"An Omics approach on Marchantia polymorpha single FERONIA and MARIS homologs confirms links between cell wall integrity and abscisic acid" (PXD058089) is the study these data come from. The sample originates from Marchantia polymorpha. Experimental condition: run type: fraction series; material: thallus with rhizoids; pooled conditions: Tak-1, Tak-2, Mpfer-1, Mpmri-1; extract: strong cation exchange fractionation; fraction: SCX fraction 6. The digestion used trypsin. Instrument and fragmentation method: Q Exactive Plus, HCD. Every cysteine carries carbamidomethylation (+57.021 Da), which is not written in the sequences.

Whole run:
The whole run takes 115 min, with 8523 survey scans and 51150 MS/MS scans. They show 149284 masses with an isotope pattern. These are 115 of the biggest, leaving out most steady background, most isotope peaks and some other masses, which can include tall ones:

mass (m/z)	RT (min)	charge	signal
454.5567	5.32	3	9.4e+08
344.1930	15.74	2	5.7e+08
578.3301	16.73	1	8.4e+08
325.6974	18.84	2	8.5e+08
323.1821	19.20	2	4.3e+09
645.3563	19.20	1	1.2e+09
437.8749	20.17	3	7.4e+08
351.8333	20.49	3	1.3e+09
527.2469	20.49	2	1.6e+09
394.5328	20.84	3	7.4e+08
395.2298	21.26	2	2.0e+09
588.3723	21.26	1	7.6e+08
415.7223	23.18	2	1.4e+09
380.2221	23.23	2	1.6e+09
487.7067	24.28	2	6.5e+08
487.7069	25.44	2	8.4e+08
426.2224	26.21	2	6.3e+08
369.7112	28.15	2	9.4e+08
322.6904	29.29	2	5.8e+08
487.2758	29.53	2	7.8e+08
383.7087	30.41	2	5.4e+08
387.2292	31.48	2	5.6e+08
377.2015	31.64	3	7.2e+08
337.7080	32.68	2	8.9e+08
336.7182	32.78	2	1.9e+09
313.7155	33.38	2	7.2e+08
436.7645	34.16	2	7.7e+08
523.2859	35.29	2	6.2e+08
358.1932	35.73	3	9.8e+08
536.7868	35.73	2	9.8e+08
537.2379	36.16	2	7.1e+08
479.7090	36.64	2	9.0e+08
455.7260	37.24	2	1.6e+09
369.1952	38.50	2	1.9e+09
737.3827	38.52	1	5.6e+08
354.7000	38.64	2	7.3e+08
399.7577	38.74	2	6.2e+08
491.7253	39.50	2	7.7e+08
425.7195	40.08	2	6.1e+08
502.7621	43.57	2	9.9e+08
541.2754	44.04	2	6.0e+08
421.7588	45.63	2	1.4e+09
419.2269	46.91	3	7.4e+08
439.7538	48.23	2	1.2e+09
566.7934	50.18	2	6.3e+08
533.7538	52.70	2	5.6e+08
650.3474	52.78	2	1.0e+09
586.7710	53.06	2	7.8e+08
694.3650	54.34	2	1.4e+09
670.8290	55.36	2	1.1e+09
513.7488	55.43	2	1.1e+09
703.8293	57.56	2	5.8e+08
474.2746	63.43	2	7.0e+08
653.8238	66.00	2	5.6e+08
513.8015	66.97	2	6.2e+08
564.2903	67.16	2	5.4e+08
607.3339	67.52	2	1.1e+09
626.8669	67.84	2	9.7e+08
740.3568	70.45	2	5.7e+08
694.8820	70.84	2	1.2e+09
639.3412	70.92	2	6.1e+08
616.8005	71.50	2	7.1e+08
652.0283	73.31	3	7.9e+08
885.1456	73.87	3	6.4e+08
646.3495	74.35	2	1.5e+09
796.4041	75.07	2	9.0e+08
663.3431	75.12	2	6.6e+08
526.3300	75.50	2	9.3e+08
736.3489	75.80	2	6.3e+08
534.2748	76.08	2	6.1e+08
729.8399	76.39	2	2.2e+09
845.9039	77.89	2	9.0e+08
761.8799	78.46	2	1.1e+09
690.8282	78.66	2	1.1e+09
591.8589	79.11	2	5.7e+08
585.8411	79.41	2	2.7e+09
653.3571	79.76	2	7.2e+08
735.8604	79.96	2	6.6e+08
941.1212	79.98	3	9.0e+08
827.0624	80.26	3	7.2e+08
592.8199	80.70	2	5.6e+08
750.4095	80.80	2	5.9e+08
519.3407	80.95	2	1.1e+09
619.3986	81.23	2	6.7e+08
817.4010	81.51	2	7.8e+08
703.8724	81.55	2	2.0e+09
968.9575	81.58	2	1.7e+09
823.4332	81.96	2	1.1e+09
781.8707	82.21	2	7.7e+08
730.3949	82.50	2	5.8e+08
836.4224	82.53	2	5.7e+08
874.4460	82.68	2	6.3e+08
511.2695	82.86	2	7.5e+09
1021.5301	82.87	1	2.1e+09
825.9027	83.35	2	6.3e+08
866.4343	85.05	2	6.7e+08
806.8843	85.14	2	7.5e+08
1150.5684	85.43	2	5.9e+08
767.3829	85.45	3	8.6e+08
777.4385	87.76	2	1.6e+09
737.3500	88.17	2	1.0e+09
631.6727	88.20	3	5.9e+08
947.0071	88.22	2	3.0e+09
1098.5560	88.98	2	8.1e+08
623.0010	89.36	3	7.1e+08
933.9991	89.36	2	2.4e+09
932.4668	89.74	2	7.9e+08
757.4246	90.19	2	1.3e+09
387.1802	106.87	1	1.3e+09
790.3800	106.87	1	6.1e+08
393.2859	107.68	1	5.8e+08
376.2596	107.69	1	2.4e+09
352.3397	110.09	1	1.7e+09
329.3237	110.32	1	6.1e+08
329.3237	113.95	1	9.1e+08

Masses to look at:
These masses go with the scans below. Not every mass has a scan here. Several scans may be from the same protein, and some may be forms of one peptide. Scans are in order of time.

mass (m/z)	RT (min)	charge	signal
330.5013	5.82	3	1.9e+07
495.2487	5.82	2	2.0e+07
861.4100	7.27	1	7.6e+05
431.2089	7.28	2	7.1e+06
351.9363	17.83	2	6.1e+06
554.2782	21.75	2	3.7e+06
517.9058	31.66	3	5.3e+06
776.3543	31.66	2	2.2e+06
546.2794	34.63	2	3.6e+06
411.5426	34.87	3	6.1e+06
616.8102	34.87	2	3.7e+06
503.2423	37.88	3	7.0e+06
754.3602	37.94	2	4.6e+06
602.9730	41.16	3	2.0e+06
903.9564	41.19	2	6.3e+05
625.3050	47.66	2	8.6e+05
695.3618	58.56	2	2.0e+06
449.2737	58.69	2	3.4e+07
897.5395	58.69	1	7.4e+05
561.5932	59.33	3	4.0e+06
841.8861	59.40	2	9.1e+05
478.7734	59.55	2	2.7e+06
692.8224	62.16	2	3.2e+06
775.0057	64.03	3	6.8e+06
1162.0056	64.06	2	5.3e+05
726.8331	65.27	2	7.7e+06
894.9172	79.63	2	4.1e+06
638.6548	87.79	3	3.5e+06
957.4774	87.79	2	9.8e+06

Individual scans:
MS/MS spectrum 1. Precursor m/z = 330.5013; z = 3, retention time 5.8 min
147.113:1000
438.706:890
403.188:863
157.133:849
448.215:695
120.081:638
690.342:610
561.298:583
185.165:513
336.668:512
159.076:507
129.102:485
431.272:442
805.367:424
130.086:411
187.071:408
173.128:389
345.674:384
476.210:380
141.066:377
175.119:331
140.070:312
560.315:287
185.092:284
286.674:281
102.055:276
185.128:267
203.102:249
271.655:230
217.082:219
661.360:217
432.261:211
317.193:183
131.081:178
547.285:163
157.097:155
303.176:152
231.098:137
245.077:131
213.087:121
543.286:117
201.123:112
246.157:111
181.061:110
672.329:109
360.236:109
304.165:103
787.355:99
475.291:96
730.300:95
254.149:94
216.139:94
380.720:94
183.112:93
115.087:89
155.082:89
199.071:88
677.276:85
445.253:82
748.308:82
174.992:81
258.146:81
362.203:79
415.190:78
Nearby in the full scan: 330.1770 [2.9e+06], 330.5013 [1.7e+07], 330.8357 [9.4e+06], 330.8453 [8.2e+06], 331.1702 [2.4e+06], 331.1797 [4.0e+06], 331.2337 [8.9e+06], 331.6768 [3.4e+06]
What it could be:
#1 LADEEREK | very high, 99%
Source protein: STI1 domain-containing protein (AXG93_2953s1090, A0A176WLB3)
Fragment assignments: 102.055 = E immonium, 129.102 = y1-H2O+, 130.086 = y1-NH3+, 147.113 = y1+, 157.133 = a2+, 159.076 = int AD-CO, 185.128 = b2+, 187.071 = int AD, 217.082 = int DE-CO, 245.077 = int DE, 258.146 = y2-H2O+, 336.668 = y5-H2O++, 345.674 = y5++, 403.188 = y6++, 415.190 = int EER, 432.261 = y3+, 438.706 = y7++, 543.286 = y4-H2O+, 561.298 = y4+, 672.329 = y5-H2O+, 690.342 = y5+, 787.355 = y6-H2O+, 805.367 = y6+

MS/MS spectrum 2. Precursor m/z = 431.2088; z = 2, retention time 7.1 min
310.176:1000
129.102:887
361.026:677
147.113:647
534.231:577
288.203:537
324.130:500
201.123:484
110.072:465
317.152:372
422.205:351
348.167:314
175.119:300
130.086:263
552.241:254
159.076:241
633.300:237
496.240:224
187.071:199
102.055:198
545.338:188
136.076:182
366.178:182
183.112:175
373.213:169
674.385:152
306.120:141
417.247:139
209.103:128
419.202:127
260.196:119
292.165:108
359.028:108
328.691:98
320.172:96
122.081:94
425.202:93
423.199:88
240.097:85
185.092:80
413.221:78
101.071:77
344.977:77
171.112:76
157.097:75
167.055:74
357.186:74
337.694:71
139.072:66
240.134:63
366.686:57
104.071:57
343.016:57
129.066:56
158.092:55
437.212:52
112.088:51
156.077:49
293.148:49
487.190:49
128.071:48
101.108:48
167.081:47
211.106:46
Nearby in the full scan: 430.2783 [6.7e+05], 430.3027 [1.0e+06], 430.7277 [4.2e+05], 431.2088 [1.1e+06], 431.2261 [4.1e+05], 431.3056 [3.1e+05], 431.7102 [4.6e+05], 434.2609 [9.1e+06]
What it could be:
#1 EVHADYK | very high, 99%
Source protein: STI1 domain-containing protein (AXG93_2953s1090, A0A176WLB3)
Fragment assignments: 101.108 = K immonium, 102.055 = a1+, 110.072 = H immonium, 129.102 = y1-H2O+, 130.086 = y1-NH3+, 136.076 = Y immonium, 147.113 = y1+, 159.076 = int AD-CO, 187.071 = int AD, 201.123 = a2+, 209.103 = int HA, 211.106 = b2-H2O+, 292.165 = y2-H2O+, 293.148 = y2-NH3+, 310.176 = y2+, 317.152 = y5++, 324.130 = int HAD, 348.167 = b3-H2O+, 366.178 = b3+, 366.686 = y6++, 419.202 = b4-H2O+, 422.205 = parent-H2O++, 423.199 = int VHAD, 425.202 = y3+, 437.212 = b4+, 487.190 = int HADY, 496.240 = y4+, 534.231 = b5-H2O+, 552.241 = b5+, 633.300 = y5+

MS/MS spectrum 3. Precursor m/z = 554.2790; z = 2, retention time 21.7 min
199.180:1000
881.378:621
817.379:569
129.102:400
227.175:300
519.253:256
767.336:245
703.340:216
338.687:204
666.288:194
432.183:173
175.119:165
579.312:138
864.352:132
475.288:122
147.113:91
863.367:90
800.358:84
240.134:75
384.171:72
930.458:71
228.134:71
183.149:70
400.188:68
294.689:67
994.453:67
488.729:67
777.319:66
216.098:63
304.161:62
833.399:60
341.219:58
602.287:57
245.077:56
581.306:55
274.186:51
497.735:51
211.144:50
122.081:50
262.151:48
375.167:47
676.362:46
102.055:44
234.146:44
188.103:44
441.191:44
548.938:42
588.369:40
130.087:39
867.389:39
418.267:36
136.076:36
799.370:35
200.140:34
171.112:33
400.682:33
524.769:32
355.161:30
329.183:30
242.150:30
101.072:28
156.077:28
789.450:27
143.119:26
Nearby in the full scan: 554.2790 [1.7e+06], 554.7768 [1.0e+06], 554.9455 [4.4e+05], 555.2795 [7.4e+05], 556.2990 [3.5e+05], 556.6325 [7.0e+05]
What it could be:
#1 LLNTM(ox)SQER | very high, 99%
Source protein: RNA helicase (AXG93_1130s1780, A0A176VG96)
Fragment assignments: 101.072 = Q immonium, 102.055 = E immonium, 175.119 = y1+, 188.103 = int NT-CO, 199.180 = a2+, 200.140 = int LN-CO, 216.098 = int NT, 227.175 = b2+, 228.134 = int LN, 304.161 = y2+, 329.183 = int LNT, 341.219 = b3+, 375.167 = y6-H2O++, 384.171 = y6++, 432.183 = y7-H2O++, 441.191 = y7++, 488.729 = y8-H2O++, 497.735 = y8++, 519.253 = y4+, 602.287 = y5-CH4SO+, 666.288 = y5+, 703.340 = y6-CH4SO+, 767.336 = y6+, 817.379 = y7-CH4SO+, 863.367 = y7-H2O+, 864.352 = y7-NH3+, 881.378 = y7+, 930.458 = y8-CH4SO+, 994.453 = y8+

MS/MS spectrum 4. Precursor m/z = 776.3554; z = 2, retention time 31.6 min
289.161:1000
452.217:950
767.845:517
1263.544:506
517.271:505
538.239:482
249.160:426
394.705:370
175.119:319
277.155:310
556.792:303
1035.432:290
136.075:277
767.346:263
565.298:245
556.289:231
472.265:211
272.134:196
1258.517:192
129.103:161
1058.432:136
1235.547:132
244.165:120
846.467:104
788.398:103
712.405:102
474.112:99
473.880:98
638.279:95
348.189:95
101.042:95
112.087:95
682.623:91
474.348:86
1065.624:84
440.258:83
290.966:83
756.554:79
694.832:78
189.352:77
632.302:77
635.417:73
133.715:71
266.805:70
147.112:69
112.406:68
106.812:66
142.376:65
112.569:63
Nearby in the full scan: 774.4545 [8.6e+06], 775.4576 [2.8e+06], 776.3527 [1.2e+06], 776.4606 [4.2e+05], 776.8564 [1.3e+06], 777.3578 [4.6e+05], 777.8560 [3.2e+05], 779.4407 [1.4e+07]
What it could be:
#1 YLAEGDDRDVENR | very high, 99%
Source protein: RNA helicase (AXG93_1130s1780, A0A176VG96)
Fragment assignments: 112.087 = R-NH3 immonium, 136.075 = Y immonium, 175.119 = y1+, 249.160 = a2+, 272.134 = y2-NH3+, 277.155 = b2+, 289.161 = y2+, 348.189 = b3+, 394.705 = y6++, 452.217 = y7++, 517.271 = y4+, 538.239 = y9++, 632.302 = y5+, 638.279 = y11++, 767.346 = parent-H2O++, 767.845 = parent-NH3++, 788.398 = y6+, 1035.432 = b9+, 1058.432 = y9-NH3+, 1235.547 = a11+, 1258.517 = y11-NH3+, 1263.544 = b11+

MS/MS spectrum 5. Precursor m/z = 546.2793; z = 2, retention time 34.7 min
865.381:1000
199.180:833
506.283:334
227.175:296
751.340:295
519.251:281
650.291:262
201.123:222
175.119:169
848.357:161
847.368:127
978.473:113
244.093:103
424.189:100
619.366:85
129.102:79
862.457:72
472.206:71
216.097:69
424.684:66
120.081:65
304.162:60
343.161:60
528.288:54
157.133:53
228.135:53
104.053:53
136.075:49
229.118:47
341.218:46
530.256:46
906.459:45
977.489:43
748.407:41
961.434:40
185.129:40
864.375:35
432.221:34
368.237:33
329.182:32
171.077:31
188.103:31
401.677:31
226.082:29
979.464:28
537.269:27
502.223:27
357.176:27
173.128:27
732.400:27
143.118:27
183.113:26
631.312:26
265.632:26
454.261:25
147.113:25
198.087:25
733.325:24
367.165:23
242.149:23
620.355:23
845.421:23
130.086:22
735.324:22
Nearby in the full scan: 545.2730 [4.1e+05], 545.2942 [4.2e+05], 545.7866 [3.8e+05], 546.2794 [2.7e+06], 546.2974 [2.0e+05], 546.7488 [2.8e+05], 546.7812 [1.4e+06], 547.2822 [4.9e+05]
Compared with scan 3, this peptide measures about 16.00 Da lighter. Recurring here: that scan's b2+, b3+, y1+, y2+ and y4+. Moved by the same mass: scan 3's y5+ to 650.291, y6+ to 751.340, y7+ to 865.381, y8+ to 978.473.
What it could be:
#1 LLNTMSQER | very high, 99%
Source protein: RNA helicase (AXG93_1130s1780, A0A176VG96)
Fragment assignments: 104.053 = M immonium, 175.119 = y1+, 188.103 = int NT-CO, 198.087 = int NT-H2O, 199.180 = a2+, 216.097 = int NT, 227.175 = b2+, 228.135 = int LN, 304.162 = y2+, 329.182 = int LNT, 341.218 = b3+, 367.165 = y6-H2O++, 424.189 = y7-H2O++, 424.684 = y7-NH3++, 432.221 = y3+, 502.223 = y4-NH3+, 519.251 = y4+, 537.269 = parent-H2O++, 650.291 = y5+, 733.325 = y6-H2O+, 751.340 = y6+, 847.368 = y7-H2O+, 848.357 = y7-NH3+, 865.381 = y7+, 961.434 = y8-NH3+, 978.473 = y8+
Apparently also in the isolation window: DINELPPHR/2 at m/z 545.78, with 229.118 = b2+, 343.161 = b3+, 472.206 = b4+, 506.283 = y4+, 619.366 = y5+, 748.407 = y6+, 862.457 = y7+

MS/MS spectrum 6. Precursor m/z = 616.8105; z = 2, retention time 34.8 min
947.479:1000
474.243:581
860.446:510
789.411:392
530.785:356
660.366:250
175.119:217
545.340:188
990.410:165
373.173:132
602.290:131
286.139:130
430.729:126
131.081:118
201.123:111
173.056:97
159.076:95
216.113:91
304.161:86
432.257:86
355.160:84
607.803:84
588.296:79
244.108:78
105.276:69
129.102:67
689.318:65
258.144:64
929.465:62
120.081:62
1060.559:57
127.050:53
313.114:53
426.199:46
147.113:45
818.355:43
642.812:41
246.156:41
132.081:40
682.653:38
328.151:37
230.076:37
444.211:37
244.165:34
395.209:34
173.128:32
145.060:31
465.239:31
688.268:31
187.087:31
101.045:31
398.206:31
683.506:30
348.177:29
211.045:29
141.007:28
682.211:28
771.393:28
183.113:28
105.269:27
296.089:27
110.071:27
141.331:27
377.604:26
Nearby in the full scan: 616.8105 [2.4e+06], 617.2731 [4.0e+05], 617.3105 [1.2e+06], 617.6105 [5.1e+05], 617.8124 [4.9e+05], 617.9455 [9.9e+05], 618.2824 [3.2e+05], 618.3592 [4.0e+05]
What it could be:
#1 GDISAEDLKER | very high, 99%
Source protein: STI1 domain-containing protein (AXG93_2953s1090, A0A176WLB3)
Fragment assignments: 131.081 = int SA-CO, 145.060 = a2+, 159.076 = int SA, 173.056 = b2+, 173.128 = int IS-CO, 175.119 = y1+, 183.113 = int IS-H2O, 201.123 = int IS, 258.144 = a3+, 286.139 = b3+, 304.161 = y2+, 355.160 = b4-H2O+, 373.173 = b4+, 395.209 = y6++, 426.199 = b5-H2O+, 430.729 = y7++, 432.257 = y3+, 444.211 = b5+, 474.243 = y8++, 530.785 = y9++, 545.340 = y4+, 588.296 = y10++, 607.803 = parent-H2O++, 660.366 = y5+, 771.393 = y6-H2O+, 789.411 = y6+, 860.446 = y7+, 929.465 = b9+, 947.479 = y8+, 1060.559 = y9+

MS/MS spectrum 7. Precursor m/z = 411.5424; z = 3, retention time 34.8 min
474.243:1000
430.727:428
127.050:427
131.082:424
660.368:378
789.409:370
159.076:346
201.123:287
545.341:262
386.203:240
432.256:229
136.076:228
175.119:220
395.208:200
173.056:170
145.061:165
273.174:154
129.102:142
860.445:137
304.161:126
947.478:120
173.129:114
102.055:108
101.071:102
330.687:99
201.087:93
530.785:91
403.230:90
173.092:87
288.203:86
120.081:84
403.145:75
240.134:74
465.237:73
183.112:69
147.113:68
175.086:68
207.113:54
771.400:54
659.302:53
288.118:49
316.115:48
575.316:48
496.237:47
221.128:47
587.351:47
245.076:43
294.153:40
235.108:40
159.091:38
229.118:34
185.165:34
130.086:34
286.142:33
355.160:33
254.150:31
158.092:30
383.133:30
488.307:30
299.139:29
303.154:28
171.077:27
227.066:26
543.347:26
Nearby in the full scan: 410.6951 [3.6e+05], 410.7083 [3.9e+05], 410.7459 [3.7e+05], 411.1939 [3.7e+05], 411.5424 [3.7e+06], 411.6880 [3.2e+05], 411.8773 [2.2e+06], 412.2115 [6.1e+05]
Same neutral mass as scan 6, in a different charge state and at about the same time. The peaks in common include that scan's y5+, y6+, y6++, y7+, y7++, y8+, y8++ and y9++.
What it could be:
#1 GDISAEDLKER | very high, 99%
Source protein: STI1 domain-containing protein (AXG93_2953s1090, A0A176WLB3)
Fragment assignments: 102.055 = E immonium, 131.082 = int SA-CO, 145.061 = a2+, 158.092 = y1-NH3+, 159.076 = int SA, 173.056 = b2+, 173.092 = int AE-CO, 173.129 = int IS-CO, 175.119 = y1+, 183.112 = int IS-H2O, 201.087 = int AE, 201.123 = int IS, 227.066 = int ED-H2O, 229.118 = int DI, 245.076 = int ED, 273.174 = y4++, 286.142 = b3+, 288.118 = int SAE, 304.161 = y2+, 316.115 = int AED, 330.687 = y5++, 355.160 = b4-H2O+, 386.203 = y6-H2O++, 395.208 = y6++, 403.145 = int SAED, 430.727 = y7++, 432.256 = y3+, 465.237 = b9++, 474.243 = y8++, 530.785 = y9++, 545.341 = y4+, 660.368 = y5+, 771.400 = y6-H2O+, 789.409 = y6+, 860.445 = y7+, 947.478 = y8+

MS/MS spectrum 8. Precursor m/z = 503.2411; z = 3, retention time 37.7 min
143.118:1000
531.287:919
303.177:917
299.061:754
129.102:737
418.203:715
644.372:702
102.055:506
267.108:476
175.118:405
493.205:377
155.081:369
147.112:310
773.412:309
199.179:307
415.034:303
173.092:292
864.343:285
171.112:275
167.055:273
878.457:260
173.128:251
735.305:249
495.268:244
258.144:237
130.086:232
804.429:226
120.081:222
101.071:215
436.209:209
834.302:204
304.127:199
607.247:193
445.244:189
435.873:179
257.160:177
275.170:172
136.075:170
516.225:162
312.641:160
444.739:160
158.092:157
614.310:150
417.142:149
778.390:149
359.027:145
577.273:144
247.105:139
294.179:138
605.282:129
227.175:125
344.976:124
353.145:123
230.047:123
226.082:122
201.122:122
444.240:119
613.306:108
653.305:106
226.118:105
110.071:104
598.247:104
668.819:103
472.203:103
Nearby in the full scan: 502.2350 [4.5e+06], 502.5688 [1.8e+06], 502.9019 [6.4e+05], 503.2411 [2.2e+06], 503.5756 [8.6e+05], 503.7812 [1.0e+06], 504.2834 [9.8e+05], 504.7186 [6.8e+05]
What it could be:
#1 HEPENQELLDGAR | very high, 99%
Source protein: STI1 domain-containing protein (AXG93_2953s1090, A0A176WLB3)
Fragment assignments: 101.071 = Q immonium, 102.055 = E immonium, 110.071 = H immonium, 158.092 = y1-NH3+, 175.118 = y1+, 247.105 = b4++, 267.108 = b2+, 303.177 = y3+, 304.127 = b5++, 418.203 = y4+, 493.205 = b4+, 531.287 = y5+, 598.247 = int PENQE, 607.247 = b5+, 644.372 = y6+, 735.305 = b6+, 773.412 = y7+, 864.343 = b7+

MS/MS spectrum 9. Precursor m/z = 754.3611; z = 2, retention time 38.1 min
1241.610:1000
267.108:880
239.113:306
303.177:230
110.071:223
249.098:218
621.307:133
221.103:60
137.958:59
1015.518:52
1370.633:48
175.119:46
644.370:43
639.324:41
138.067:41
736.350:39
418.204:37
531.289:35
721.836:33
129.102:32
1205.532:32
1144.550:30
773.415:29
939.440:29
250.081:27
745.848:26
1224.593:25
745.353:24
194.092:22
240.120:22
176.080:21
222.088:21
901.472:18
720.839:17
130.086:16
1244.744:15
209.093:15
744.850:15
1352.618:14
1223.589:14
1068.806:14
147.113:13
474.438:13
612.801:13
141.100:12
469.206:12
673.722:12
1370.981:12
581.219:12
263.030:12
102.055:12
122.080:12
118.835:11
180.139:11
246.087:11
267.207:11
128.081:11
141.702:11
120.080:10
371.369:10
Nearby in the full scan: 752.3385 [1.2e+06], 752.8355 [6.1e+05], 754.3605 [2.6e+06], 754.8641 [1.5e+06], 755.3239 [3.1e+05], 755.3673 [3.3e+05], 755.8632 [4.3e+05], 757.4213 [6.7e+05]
The same neutral mass as scan 8, at another charge and at about the same time. The peaks in common include that scan's b2+, y1+, y3+, y4+, y5+, y6+ and y7+.
What it could be:
#1 HEPENQELLDGAR | very high, 99%
Source protein: STI1 domain-containing protein (AXG93_2953s1090, A0A176WLB3)
Fragment assignments: 102.055 = E immonium, 110.071 = H immonium, 175.119 = y1+, 239.113 = a2+, 249.098 = b2-H2O+, 267.108 = b2+, 303.177 = y3+, 418.204 = y4+, 469.206 = int PENQ, 531.289 = y5+, 612.801 = y11-NH3++, 621.307 = y11++, 644.370 = y6+, 745.353 = parent-H2O++, 745.848 = parent-NH3++, 773.415 = y7+, 901.472 = y8+, 1015.518 = y9+, 1144.550 = y10+, 1205.532 = b10+, 1223.589 = y11-H2O+, 1224.593 = y11-NH3+, 1241.610 = y11+

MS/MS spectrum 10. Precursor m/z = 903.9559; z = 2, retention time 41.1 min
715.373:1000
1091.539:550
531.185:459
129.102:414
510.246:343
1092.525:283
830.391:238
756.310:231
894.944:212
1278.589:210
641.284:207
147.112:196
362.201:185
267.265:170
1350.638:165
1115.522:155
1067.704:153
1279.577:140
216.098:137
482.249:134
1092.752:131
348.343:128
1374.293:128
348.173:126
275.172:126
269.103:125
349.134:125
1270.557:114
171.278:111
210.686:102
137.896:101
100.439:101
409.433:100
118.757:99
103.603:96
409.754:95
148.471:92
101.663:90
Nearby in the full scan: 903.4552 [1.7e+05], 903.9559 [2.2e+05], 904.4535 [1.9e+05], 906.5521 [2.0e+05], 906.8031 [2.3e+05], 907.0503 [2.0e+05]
What it could be:
#1 KISQAYGDIDPQQSQK at M+1 | high, 90%
Source protein: RNA helicase (AXG93_1130s1780, A0A176VG96)
Fragment assignments: 129.102 = y1-H2O+, 147.112 = y1+, 275.172 = y2+, 362.201 = y3+, 715.373 = y6+, 830.391 = y7+, 894.944 = parent-NH3++, 1091.539 = b10+, 1115.522 = y10+, 1278.589 = y11+

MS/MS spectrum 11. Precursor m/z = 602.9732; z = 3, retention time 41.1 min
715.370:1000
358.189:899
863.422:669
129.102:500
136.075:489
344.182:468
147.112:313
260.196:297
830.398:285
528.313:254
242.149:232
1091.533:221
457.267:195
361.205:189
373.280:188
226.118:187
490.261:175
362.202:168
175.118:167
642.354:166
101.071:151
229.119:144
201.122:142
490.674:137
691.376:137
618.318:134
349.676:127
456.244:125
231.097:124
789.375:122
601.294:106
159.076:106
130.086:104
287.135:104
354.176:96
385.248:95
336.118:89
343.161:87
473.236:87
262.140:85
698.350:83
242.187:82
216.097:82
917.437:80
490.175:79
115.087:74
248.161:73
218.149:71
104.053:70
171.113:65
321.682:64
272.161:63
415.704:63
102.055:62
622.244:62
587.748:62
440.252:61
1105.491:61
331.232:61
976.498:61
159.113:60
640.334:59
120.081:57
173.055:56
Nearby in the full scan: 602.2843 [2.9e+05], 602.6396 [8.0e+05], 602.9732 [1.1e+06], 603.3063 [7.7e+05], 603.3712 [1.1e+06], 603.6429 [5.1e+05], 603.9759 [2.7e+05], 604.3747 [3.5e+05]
What it could be:
#1 KISQAYGDIDPQQSQK at M+1 | very high, 99%
Source protein: RNA helicase (AXG93_1130s1780, A0A176VG96)
Fragment assignments: 101.071 = Q immonium, 129.102 = y1-H2O+, 130.086 = y1-NH3+, 136.075 = Y immonium, 147.112 = y1+, 173.055 = int GD, 201.122 = int IS, 216.097 = int SQ, 226.118 = int PQ, 229.119 = int DI, 242.187 = b2+, 287.135 = int SQA, 336.118 = int YGD, 349.676 = y6-NH3++, 354.176 = int PQQ, 358.189 = y6++, 362.202 = y3+, 415.704 = y7++, 440.252 = b4-NH3+, 473.236 = y4-NH3+, 490.261 = y4+, 528.313 = b5+, 601.294 = y5-NH3+, 618.318 = y5+, 691.376 = b6+, 698.350 = y6-NH3+, 715.370 = y6+, 830.398 = y7+, 863.422 = b8+, 976.498 = b9+, 1091.533 = b10+

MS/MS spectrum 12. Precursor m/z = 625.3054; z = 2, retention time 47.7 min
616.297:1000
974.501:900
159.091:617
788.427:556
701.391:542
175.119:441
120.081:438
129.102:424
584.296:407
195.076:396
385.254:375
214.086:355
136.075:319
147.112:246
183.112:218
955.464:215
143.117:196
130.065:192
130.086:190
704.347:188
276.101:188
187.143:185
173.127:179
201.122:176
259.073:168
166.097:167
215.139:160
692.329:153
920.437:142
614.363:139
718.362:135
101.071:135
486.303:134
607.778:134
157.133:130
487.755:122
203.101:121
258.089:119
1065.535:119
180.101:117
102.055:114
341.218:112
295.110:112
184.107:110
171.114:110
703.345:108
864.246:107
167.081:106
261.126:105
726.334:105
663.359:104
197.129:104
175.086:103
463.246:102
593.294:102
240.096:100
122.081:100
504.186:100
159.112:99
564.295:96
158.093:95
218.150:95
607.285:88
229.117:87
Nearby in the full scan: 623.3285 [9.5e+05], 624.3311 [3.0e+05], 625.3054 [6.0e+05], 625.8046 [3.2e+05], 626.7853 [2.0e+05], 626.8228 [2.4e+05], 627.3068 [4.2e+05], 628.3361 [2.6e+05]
What it could be:
#1 QM(ox)WSSQTPLR | very high, 99%
Source protein: RNA helicase (AXG93_1130s1780, A0A176VG96)
Fragment assignments: 101.071 = a1+, 158.093 = y1-NH3+, 159.091 = W immonium, 175.119 = y1+, 258.089 = b2-H2O+, 259.073 = b2-NH3+, 276.101 = b2+, 385.254 = y3+, 486.303 = y4+, 487.755 = y8++, 614.363 = y5+, 616.297 = parent-H2O++, 701.391 = y6+, 788.427 = y7+, 974.501 = y8+

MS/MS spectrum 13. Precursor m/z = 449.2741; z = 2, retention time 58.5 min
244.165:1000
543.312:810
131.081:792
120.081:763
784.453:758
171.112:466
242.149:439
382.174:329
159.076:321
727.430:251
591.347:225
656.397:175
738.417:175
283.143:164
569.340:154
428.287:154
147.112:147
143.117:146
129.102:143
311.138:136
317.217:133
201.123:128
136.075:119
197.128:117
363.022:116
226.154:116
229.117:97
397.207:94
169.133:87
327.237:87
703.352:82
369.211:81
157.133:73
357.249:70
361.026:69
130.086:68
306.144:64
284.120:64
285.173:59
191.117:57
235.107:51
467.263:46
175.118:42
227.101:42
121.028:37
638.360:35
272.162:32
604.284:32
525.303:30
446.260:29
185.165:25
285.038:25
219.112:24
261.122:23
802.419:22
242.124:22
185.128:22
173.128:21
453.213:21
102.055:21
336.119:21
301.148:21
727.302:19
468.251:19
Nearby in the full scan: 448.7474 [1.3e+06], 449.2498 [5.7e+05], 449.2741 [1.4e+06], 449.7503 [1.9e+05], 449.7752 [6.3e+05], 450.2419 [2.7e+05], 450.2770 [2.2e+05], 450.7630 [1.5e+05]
What it could be:
#1 LGALPEGLK | very high, 99%
Source protein: STI1 domain-containing protein (AXG93_2953s1090, A0A176WLB3)
Fragment assignments: 102.055 = E immonium, 129.102 = y1-H2O+, 130.086 = y1-NH3+, 143.117 = a2+, 147.112 = y1+, 171.112 = b2+, 242.149 = b3+, 272.162 = y5++, 317.217 = y3+, 397.207 = int LPEG, 446.260 = y4+, 525.303 = y5-H2O+, 543.312 = y5+, 656.397 = y6+, 727.430 = y7+, 784.453 = y8+
Apparently also in the isolation window: SAFYAIPK/2 at m/z 448.75, with 159.076 = b2+, 244.165 = y2+, 306.144 = b3+, 357.249 = y3+, 428.287 = y4+, 591.347 = y5+, 738.417 = y6+

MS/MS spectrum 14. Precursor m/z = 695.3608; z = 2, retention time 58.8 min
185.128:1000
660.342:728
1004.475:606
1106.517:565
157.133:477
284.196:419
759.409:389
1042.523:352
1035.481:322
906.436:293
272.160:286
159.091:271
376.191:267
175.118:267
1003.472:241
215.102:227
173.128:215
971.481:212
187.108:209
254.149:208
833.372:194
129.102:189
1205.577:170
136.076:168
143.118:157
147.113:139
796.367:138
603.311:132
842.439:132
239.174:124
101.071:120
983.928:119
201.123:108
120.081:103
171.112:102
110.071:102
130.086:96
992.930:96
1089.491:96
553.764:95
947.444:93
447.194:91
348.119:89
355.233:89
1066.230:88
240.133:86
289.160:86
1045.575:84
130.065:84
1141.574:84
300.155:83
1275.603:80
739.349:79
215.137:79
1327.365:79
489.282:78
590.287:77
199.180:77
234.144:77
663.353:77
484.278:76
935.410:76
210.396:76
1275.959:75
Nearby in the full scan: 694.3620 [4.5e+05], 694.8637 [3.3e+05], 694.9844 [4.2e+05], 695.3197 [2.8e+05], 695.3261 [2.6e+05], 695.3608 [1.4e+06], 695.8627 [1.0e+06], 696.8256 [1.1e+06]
What it could be:
#1 ALVAEM(ox)VGNLSNR | very high, 99%
Source protein: RNA helicase (AXG93_1130s1780, A0A176VG96)
Fragment assignments: 143.118 = int VA-CO, 157.133 = a2+, 171.112 = int VA, 173.128 = int LS-CO, 175.118 = y1+, 185.128 = b2+, 201.123 = int LS, 284.196 = b3+, 289.160 = y2+, 300.155 = int VAE, 348.119 = int AEM(ox), 355.233 = b4+, 376.191 = y3+, 484.278 = b5+, 489.282 = y4+, 553.764 = y10++, 603.311 = y5+, 660.342 = y6+, 759.409 = y7+, 842.439 = y8-CH4SO+, 906.436 = y8+, 971.481 = y9-CH4SO+, 1035.481 = y9+, 1042.523 = y10-CH4SO+, 1089.491 = y10-NH3+, 1106.517 = y10+, 1205.577 = y11+

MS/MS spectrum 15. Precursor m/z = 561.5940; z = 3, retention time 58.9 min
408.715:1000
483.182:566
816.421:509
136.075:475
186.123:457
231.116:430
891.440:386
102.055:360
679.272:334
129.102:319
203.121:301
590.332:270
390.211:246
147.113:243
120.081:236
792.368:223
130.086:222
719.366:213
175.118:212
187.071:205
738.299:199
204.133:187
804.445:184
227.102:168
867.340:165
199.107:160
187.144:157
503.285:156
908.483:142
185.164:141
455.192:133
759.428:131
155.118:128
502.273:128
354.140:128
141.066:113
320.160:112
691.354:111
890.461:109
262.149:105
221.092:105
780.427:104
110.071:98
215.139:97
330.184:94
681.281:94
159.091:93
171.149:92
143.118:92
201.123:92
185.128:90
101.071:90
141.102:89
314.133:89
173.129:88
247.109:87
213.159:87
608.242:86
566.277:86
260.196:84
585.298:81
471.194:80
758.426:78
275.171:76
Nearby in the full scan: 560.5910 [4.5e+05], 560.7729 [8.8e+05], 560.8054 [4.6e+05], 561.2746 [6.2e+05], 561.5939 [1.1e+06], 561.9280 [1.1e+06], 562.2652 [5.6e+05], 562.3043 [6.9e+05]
What it could be:
#1 DTHEPTGEPESLWGK | very high, 99%
Source protein: RNA helicase (AXG93_1130s1780, A0A176VG96)
Fragment assignments: 102.055 = E immonium, 110.071 = H immonium, 129.102 = y1-H2O+, 130.086 = y1-NH3+, 147.113 = y1+, 159.091 = W immonium, 186.123 = y2-H2O+, 204.133 = y2+, 314.133 = int PES, 354.140 = b3+, 390.211 = y3+, 408.715 = y7++, 483.182 = b4+, 590.332 = y5+, 681.281 = b6+, 719.366 = y6+, 738.299 = b7+, 816.421 = y7+, 867.340 = b8+
Apparently also in the isolation window: YGVLAEVASSK/2 at m/z 562.30, with 221.092 = b2+, 320.160 = b3+, 691.354 = y7+, 804.445 = y8+, 890.461 = b9+

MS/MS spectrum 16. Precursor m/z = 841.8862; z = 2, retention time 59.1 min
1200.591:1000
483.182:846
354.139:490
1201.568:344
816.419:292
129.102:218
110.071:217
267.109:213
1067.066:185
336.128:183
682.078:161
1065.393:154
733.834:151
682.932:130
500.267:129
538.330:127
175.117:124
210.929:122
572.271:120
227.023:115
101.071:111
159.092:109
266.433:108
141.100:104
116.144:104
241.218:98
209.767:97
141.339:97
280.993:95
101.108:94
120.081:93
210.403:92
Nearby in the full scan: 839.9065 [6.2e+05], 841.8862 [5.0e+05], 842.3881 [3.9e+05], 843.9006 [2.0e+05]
Same neutral mass as scan 15, at another charge and at about the same time. The peaks in common include scan 15's b3+, b4+ and y7+.
What it could be:
#1 DTHEPTGEPESLWGK | low, 60%
Source protein: RNA helicase (AXG93_1130s1780, A0A176VG96), if the peptide is right
Fragment assignments: 101.108 = K immonium, 110.071 = H immonium, 129.102 = y1-H2O+, 159.092 = W immonium, 267.109 = int HE, 336.128 = b3-H2O+, 354.139 = b3+, 483.182 = b4+, 816.419 = y7+, 1200.591 = y11+

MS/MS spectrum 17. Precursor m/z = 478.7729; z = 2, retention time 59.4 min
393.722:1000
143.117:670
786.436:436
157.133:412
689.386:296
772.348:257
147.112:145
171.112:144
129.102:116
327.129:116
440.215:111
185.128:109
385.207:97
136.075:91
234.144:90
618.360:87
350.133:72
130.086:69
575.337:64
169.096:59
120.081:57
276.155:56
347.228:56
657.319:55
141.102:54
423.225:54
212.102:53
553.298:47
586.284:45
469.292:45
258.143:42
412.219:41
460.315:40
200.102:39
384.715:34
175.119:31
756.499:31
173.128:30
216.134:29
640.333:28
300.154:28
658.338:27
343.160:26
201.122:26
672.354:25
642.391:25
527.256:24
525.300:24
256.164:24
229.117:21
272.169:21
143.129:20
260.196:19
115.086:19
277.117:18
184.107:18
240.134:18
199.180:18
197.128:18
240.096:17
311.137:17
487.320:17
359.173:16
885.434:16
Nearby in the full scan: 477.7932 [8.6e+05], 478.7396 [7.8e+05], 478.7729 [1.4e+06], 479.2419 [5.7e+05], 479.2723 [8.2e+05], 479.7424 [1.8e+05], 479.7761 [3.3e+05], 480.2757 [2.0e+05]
What it could be:
#1 GIPNDILSK | very high, 99%
Source protein: RNA helicase (AXG93_1130s1780, A0A176VG96)
Fragment assignments: 129.102 = y1-H2O+, 130.086 = y1-NH3+, 143.117 = a2+, 147.112 = y1+, 171.112 = b2+, 173.128 = int LS-CO, 184.107 = int PN-CO, 201.122 = int LS, 212.102 = int PN, 216.134 = y2-H2O+, 229.117 = int DI, 234.144 = y2+, 327.129 = int PND, 343.160 = int NDI, 347.228 = y3+, 384.715 = y7-H2O++, 385.207 = y7-NH3++, 393.722 = y7++, 440.215 = int IPND, 460.315 = y4+, 553.298 = int PNDIL, 575.337 = y5+, 640.333 = int PNDILS, 672.354 = y6-NH3+, 689.386 = y6+, 786.436 = y7+

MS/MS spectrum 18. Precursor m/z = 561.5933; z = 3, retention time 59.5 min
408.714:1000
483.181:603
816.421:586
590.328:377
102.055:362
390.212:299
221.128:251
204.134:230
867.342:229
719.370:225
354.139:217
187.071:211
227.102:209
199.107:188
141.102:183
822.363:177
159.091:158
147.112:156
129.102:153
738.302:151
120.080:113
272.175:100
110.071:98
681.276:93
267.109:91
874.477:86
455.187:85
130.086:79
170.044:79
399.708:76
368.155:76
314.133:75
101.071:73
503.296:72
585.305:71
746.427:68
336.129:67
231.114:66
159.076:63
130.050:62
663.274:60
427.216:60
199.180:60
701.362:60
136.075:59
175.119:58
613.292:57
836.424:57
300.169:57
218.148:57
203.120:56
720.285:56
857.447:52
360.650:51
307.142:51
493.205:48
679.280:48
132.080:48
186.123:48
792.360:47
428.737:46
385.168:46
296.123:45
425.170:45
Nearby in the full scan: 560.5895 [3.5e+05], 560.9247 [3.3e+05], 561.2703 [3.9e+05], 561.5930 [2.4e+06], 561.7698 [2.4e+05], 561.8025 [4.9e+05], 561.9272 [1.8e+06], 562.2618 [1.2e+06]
Same precursor as scan 15. Shared peaks include scan 15's b8+, y1+, y2+, y3+, y5+, y6+, y7+ and y7++.
What it could be:
#1 DTHEPTGEPESLWGK | very high, 99%
Source protein: RNA helicase (AXG93_1130s1780, A0A176VG96)
Fragment assignments: 102.055 = E immonium, 110.071 = H immonium, 129.102 = y1-H2O+, 130.086 = y1-NH3+, 147.112 = y1+, 159.076 = int TG, 159.091 = W immonium, 186.123 = y2-H2O+, 187.071 = int GE, 199.107 = int PT, 204.134 = y2+, 227.102 = int EP, 267.109 = int HE, 272.175 = int LW-CO, 296.123 = int PES-H2O, 300.169 = int LW, 314.133 = int PES, 336.129 = b3-H2O+, 354.139 = b3+, 360.650 = b7-H2O++, 368.155 = int THE, 385.168 = int EPTG, 390.212 = y3+, 399.708 = y7-H2O++, 408.714 = y7++, 425.170 = b8-H2O++, 427.216 = int PESL, 455.187 = a4+, 483.181 = b4+, 503.296 = y4+, 590.328 = y5+, 613.292 = int PESLW, 663.274 = b6-H2O+, 681.276 = b6+, 701.362 = y6-H2O+, 719.370 = y6+, 720.285 = b7-H2O+, 738.302 = b7+, 816.421 = y7+, 867.342 = b8+

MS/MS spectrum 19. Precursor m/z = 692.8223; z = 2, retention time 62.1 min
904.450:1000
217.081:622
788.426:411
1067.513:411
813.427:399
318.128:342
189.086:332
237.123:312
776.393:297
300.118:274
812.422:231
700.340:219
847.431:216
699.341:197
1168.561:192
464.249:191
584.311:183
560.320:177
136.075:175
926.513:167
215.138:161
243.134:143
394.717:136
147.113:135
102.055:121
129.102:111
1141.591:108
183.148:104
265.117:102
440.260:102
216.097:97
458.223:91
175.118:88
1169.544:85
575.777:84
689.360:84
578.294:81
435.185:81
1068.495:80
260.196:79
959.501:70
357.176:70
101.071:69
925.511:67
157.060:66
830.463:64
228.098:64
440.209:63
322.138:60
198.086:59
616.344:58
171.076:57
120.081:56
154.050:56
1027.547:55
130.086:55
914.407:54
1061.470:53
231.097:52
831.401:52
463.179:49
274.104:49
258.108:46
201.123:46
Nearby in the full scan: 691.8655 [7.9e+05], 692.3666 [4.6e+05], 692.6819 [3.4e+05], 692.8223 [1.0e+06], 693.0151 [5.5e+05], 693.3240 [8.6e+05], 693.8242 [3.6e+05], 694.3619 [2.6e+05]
What it could be:
#1 SETYGASEGGWLK | very high, 99%
Source protein: RNA helicase (AXG93_1130s1780, A0A176VG96)
Fragment assignments: 102.055 = E immonium, 129.102 = y1-H2O+, 130.086 = y1-NH3+, 136.075 = Y immonium, 147.113 = y1+, 189.086 = a2+, 198.086 = int GAS-H2O, 216.097 = int GAS, 217.081 = b2+, 231.097 = int ET, 237.123 = int TY-CO, 260.196 = y2+, 265.117 = int TY, 274.104 = int SEG, 300.118 = b3-H2O+, 318.128 = b3+, 322.138 = int TYG, 463.179 = b4-H2O+, 560.320 = y5+, 575.777 = y11-H2O++, 689.360 = y6+, 776.393 = y7+, 847.431 = y8+, 904.450 = y9+, 1067.513 = y10+, 1168.561 = y11+
Apparently also in the isolation window: LENTLLDGSPAPR/2 at m/z 691.87, with 175.118 = y1+, 243.134 = b2+, 357.176 = b3+, 440.260 = y4+, 458.223 = b4+, 584.311 = y6+, 699.341 = y7+, 812.422 = y8+, 925.511 = y9+

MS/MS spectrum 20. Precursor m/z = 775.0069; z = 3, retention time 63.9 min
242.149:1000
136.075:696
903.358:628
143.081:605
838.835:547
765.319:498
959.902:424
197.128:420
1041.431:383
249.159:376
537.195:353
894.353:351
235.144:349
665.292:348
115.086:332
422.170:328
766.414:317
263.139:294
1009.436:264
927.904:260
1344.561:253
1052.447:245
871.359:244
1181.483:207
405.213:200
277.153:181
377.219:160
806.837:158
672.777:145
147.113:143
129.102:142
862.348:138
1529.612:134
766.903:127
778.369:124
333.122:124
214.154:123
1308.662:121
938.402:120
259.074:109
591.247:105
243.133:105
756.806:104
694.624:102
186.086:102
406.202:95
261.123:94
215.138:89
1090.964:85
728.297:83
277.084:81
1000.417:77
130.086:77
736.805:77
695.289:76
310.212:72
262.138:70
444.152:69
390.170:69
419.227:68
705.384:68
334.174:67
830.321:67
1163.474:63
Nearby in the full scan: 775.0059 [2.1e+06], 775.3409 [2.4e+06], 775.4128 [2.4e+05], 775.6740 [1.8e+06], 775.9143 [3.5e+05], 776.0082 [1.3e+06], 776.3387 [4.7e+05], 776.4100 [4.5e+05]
What it could be:
#1 AAVYLEM(ox)GQYENCIKDCDK | very high, 99%
Source protein: STI1 domain-containing protein (AXG93_2953s1090, A0A176WLB3)
Fragment assignments: 115.086 = a2+, 129.102 = y1-H2O+, 130.086 = y1-NH3+, 136.075 = Y immonium, 143.081 = b2+, 147.113 = y1+, 186.086 = int GQ, 214.154 = a3+, 215.138 = int LE-CO, 235.144 = int VY-CO, 242.149 = b3+, 243.133 = int LE, 249.159 = int YL-CO, 259.074 = int EM(ox)-H2O, 262.138 = y2+, 263.139 = int VY, 277.084 = int EM(ox), 277.153 = int YL, 333.122 = int M(ox)GQ, 334.174 = int AVY, 377.219 = a4+, 390.170 = int LEM(ox), 405.213 = b4+, 422.170 = y3+, 537.195 = y4+, 591.247 = y9++, 665.292 = y5+, 672.777 = y10++, 694.624 = y16+++, 728.297 = y11-NH3++, 736.805 = y11++, 756.806 = y12-NH3++, 765.319 = y12++, 778.369 = y6+, 806.837 = y13-CH4SO++, 830.321 = y13-NH3++, 838.835 = y13++, 871.359 = y14-CH4SO++, 894.353 = y14-H2O++, 903.358 = y14++, 927.904 = y15-CH4SO++, 938.402 = y7+, 959.902 = y15++, 1009.436 = y16-CH4SO++, 1041.431 = y16++, 1052.447 = y8+, 1090.964 = y17++, 1163.474 = y9-H2O+, 1181.483 = y9+, 1344.561 = y10+

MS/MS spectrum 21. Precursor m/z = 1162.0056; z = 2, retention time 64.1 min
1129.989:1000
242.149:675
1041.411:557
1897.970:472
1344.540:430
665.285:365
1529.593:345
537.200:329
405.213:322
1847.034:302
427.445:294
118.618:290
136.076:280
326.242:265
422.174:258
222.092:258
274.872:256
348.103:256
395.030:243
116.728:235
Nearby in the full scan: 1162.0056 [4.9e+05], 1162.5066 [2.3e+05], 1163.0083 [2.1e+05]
The same neutral mass as scan 20, in a different charge state and at about the same time. Recurring here: scan 20's b3+, b4+, y3+, y4+, y5+ and y10+.
What it could be:
#1 AAVYLEM(ox)GQYENCIKDCDK | high, 90%
Source protein: STI1 domain-containing protein (AXG93_2953s1090, A0A176WLB3)
Fragment assignments: 136.076 = Y immonium, 242.149 = b3+, 405.213 = b4+, 422.174 = y3+, 537.200 = y4+, 665.285 = y5+, 1344.540 = y10+

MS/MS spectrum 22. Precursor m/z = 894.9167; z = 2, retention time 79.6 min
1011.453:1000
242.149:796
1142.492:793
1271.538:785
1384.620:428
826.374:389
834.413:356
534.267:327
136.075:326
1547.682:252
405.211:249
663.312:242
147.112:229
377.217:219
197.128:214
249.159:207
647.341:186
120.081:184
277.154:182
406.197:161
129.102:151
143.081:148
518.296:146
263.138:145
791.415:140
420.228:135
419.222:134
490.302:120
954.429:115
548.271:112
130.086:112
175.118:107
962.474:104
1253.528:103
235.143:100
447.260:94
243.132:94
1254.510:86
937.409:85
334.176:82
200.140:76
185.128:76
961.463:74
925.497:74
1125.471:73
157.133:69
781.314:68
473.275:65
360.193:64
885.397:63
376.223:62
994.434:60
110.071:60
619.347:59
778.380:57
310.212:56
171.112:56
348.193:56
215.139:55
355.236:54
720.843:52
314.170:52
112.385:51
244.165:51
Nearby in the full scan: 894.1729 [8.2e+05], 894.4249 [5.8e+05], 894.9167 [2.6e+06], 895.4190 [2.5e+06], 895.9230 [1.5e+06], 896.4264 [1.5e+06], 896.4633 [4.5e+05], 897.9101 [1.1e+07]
Relative to scan 20, this peptide measures about 534.18 Da lighter. The peaks in common include that scan's b2+, b3+, b4+ and y1+.
What it could be:
#1 AAVYLEMGQYENCIK | very high, 99%
Source protein: STI1 domain-containing protein (AXG93_2953s1090, A0A176WLB3)
Fragment assignments: 129.102 = y1-H2O+, 130.086 = y1-NH3+, 136.075 = Y immonium, 143.081 = b2+, 147.112 = y1+, 171.112 = int AV, 215.139 = int LE-CO, 235.143 = int VY-CO, 242.149 = b3+, 243.132 = int LE, 249.159 = int YL-CO, 263.138 = int VY, 277.154 = int YL, 334.176 = int AVY, 376.223 = int VYL, 377.217 = a4+, 405.211 = b4+, 406.197 = int YLE, 420.228 = y3+, 447.260 = int AVYL, 490.302 = a5+, 518.296 = b5+, 534.267 = y4+, 619.347 = a6+, 647.341 = b6+, 663.312 = y5+, 778.380 = b7+, 826.374 = y6+, 937.409 = y7-NH3+, 954.429 = y7+, 994.434 = y8-NH3+, 1011.453 = y8+, 1125.471 = y9-NH3+, 1142.492 = y9+, 1253.528 = y10-H2O+, 1254.510 = y10-NH3+, 1271.538 = y10+, 1384.620 = y11+, 1547.682 = y12+

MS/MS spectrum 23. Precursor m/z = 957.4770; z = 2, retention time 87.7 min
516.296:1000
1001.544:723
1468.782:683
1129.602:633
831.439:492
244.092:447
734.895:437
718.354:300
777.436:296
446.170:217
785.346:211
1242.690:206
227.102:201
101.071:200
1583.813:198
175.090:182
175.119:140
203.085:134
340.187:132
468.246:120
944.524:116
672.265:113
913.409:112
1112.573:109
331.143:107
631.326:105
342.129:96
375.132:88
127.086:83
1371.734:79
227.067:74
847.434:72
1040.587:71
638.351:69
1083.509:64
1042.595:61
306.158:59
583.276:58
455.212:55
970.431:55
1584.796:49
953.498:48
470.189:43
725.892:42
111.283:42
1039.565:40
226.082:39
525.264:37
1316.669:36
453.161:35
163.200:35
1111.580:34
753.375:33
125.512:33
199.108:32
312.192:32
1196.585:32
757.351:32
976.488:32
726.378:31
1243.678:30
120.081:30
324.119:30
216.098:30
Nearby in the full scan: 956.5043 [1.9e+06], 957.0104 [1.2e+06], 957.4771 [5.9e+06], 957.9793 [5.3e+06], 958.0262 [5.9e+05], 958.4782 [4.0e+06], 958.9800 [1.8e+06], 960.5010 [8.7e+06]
What it could be:
#1 AMQDPEIQGILSDPIMR | very high, 99%
Source protein: STI1 domain-containing protein (AXG93_2953s1090, A0A176WLB3)
Fragment assignments: 101.071 = Q immonium, 175.090 = a2+, 175.119 = y1+, 199.108 = int PE-CO, 203.085 = b2+, 216.098 = int QD-CO, 227.102 = int PE, 244.092 = int QD, 306.158 = y2+, 324.119 = int DPE-H2O, 331.143 = b3+, 340.187 = int PEI, 342.129 = int DPE, 375.132 = int MQD, 446.170 = b4+, 455.212 = int DPEI, 468.246 = int PEIQ, 470.189 = int QDPE, 516.296 = y4+, 525.264 = int PEIQG, 631.326 = y5+, 638.351 = int PEIQGI, 672.265 = b6+, 718.354 = y6+, 725.892 = y13-H2O++, 726.378 = y13-NH3++, 734.895 = y13++, 757.351 = a7+, 785.346 = b7+, 831.439 = y7+, 847.434 = y15-H2O++, 913.409 = b8+, 944.524 = y8+, 970.431 = b9+, 1001.544 = y9+, 1083.509 = b10+, 1112.573 = y10-NH3+, 1129.602 = y10+, 1242.690 = y11+, 1371.734 = y12+, 1468.782 = y13+, 1583.813 = y14+

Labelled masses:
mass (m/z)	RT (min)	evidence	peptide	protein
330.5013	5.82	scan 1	LADEEREK	STI1 domain-containing protein (A0A176WLB3)
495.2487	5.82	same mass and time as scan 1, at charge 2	LADEEREK	STI1 domain-containing protein (A0A176WLB3)
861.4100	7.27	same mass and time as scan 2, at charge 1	EVHADYK	STI1 domain-containing protein (A0A176WLB3)
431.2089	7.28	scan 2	EVHADYK	STI1 domain-containing protein (A0A176WLB3)
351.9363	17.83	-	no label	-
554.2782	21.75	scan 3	LLNTM(ox)SQER	RNA helicase (A0A176VG96)
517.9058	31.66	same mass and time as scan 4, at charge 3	YLAEGDDRDVENR	RNA helicase (A0A176VG96)
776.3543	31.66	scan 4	YLAEGDDRDVENR	RNA helicase (A0A176VG96)
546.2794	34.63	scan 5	LLNTMSQER	RNA helicase (A0A176VG96)
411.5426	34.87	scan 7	GDISAEDLKER	STI1 domain-containing protein (A0A176WLB3)
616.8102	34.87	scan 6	GDISAEDLKER	STI1 domain-containing protein (A0A176WLB3)
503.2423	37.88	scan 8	HEPENQELLDGAR	STI1 domain-containing protein (A0A176WLB3)
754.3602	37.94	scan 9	HEPENQELLDGAR	STI1 domain-containing protein (A0A176WLB3)
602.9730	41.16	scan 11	KISQAYGDIDPQQSQK at M+1	RNA helicase (A0A176VG96)
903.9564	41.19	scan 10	KISQAYGDIDPQQSQK at M+1	RNA helicase (A0A176VG96)
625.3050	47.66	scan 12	QM(ox)WSSQTPLR	RNA helicase (A0A176VG96)
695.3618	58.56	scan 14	ALVAEM(ox)VGNLSNR	RNA helicase (A0A176VG96)
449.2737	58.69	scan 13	LGALPEGLK	STI1 domain-containing protein (A0A176WLB3)
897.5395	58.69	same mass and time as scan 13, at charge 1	LGALPEGLK	STI1 domain-containing protein (A0A176WLB3)
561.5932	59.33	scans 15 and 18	DTHEPTGEPESLWGK	RNA helicase (A0A176VG96)
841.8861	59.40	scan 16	DTHEPTGEPESLWGK (uncertain)	RNA helicase (A0A176VG96), if the peptide is right
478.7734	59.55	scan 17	GIPNDILSK	RNA helicase (A0A176VG96)
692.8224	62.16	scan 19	SETYGASEGGWLK	RNA helicase (A0A176VG96)
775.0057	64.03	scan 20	AAVYLEM(ox)GQYENCIKDCDK	STI1 domain-containing protein (A0A176WLB3)
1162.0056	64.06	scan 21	AAVYLEM(ox)GQYENCIKDCDK	STI1 domain-containing protein (A0A176WLB3)
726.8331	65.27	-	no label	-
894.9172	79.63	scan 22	AAVYLEMGQYENCIK	STI1 domain-containing protein (A0A176WLB3)
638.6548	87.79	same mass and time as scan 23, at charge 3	AMQDPEIQGILSDPIMR	STI1 domain-containing protein (A0A176WLB3)
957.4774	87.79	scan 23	AMQDPEIQGILSDPIMR	STI1 domain-containing protein (A0A176WLB3)

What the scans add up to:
- Scans 1, 2, 6, 7, 8, 9, 13, 20, 21, 22 and 23: 8 peptides of STI1 domain-containing protein (AXG93_2953s1090, A0A176WLB3). These scans cover residues 440-458, 465-471, 537-544, 585-593, 635-647, 667-677 and 681-697 of its 735 residues.
- Scans 3, 4, 5, 10, 11, 12, 14, 15, 17, 18 and 19: 8 peptides of RNA helicase (AXG93_1130s1780, A0A176VG96). These scans cover residues 35-49, 173-181, 283-298, 306-318, 417-429, 572-584, 1147-1156 and 1160-1168 of its 2178 residues. Scan 16 may belong here too.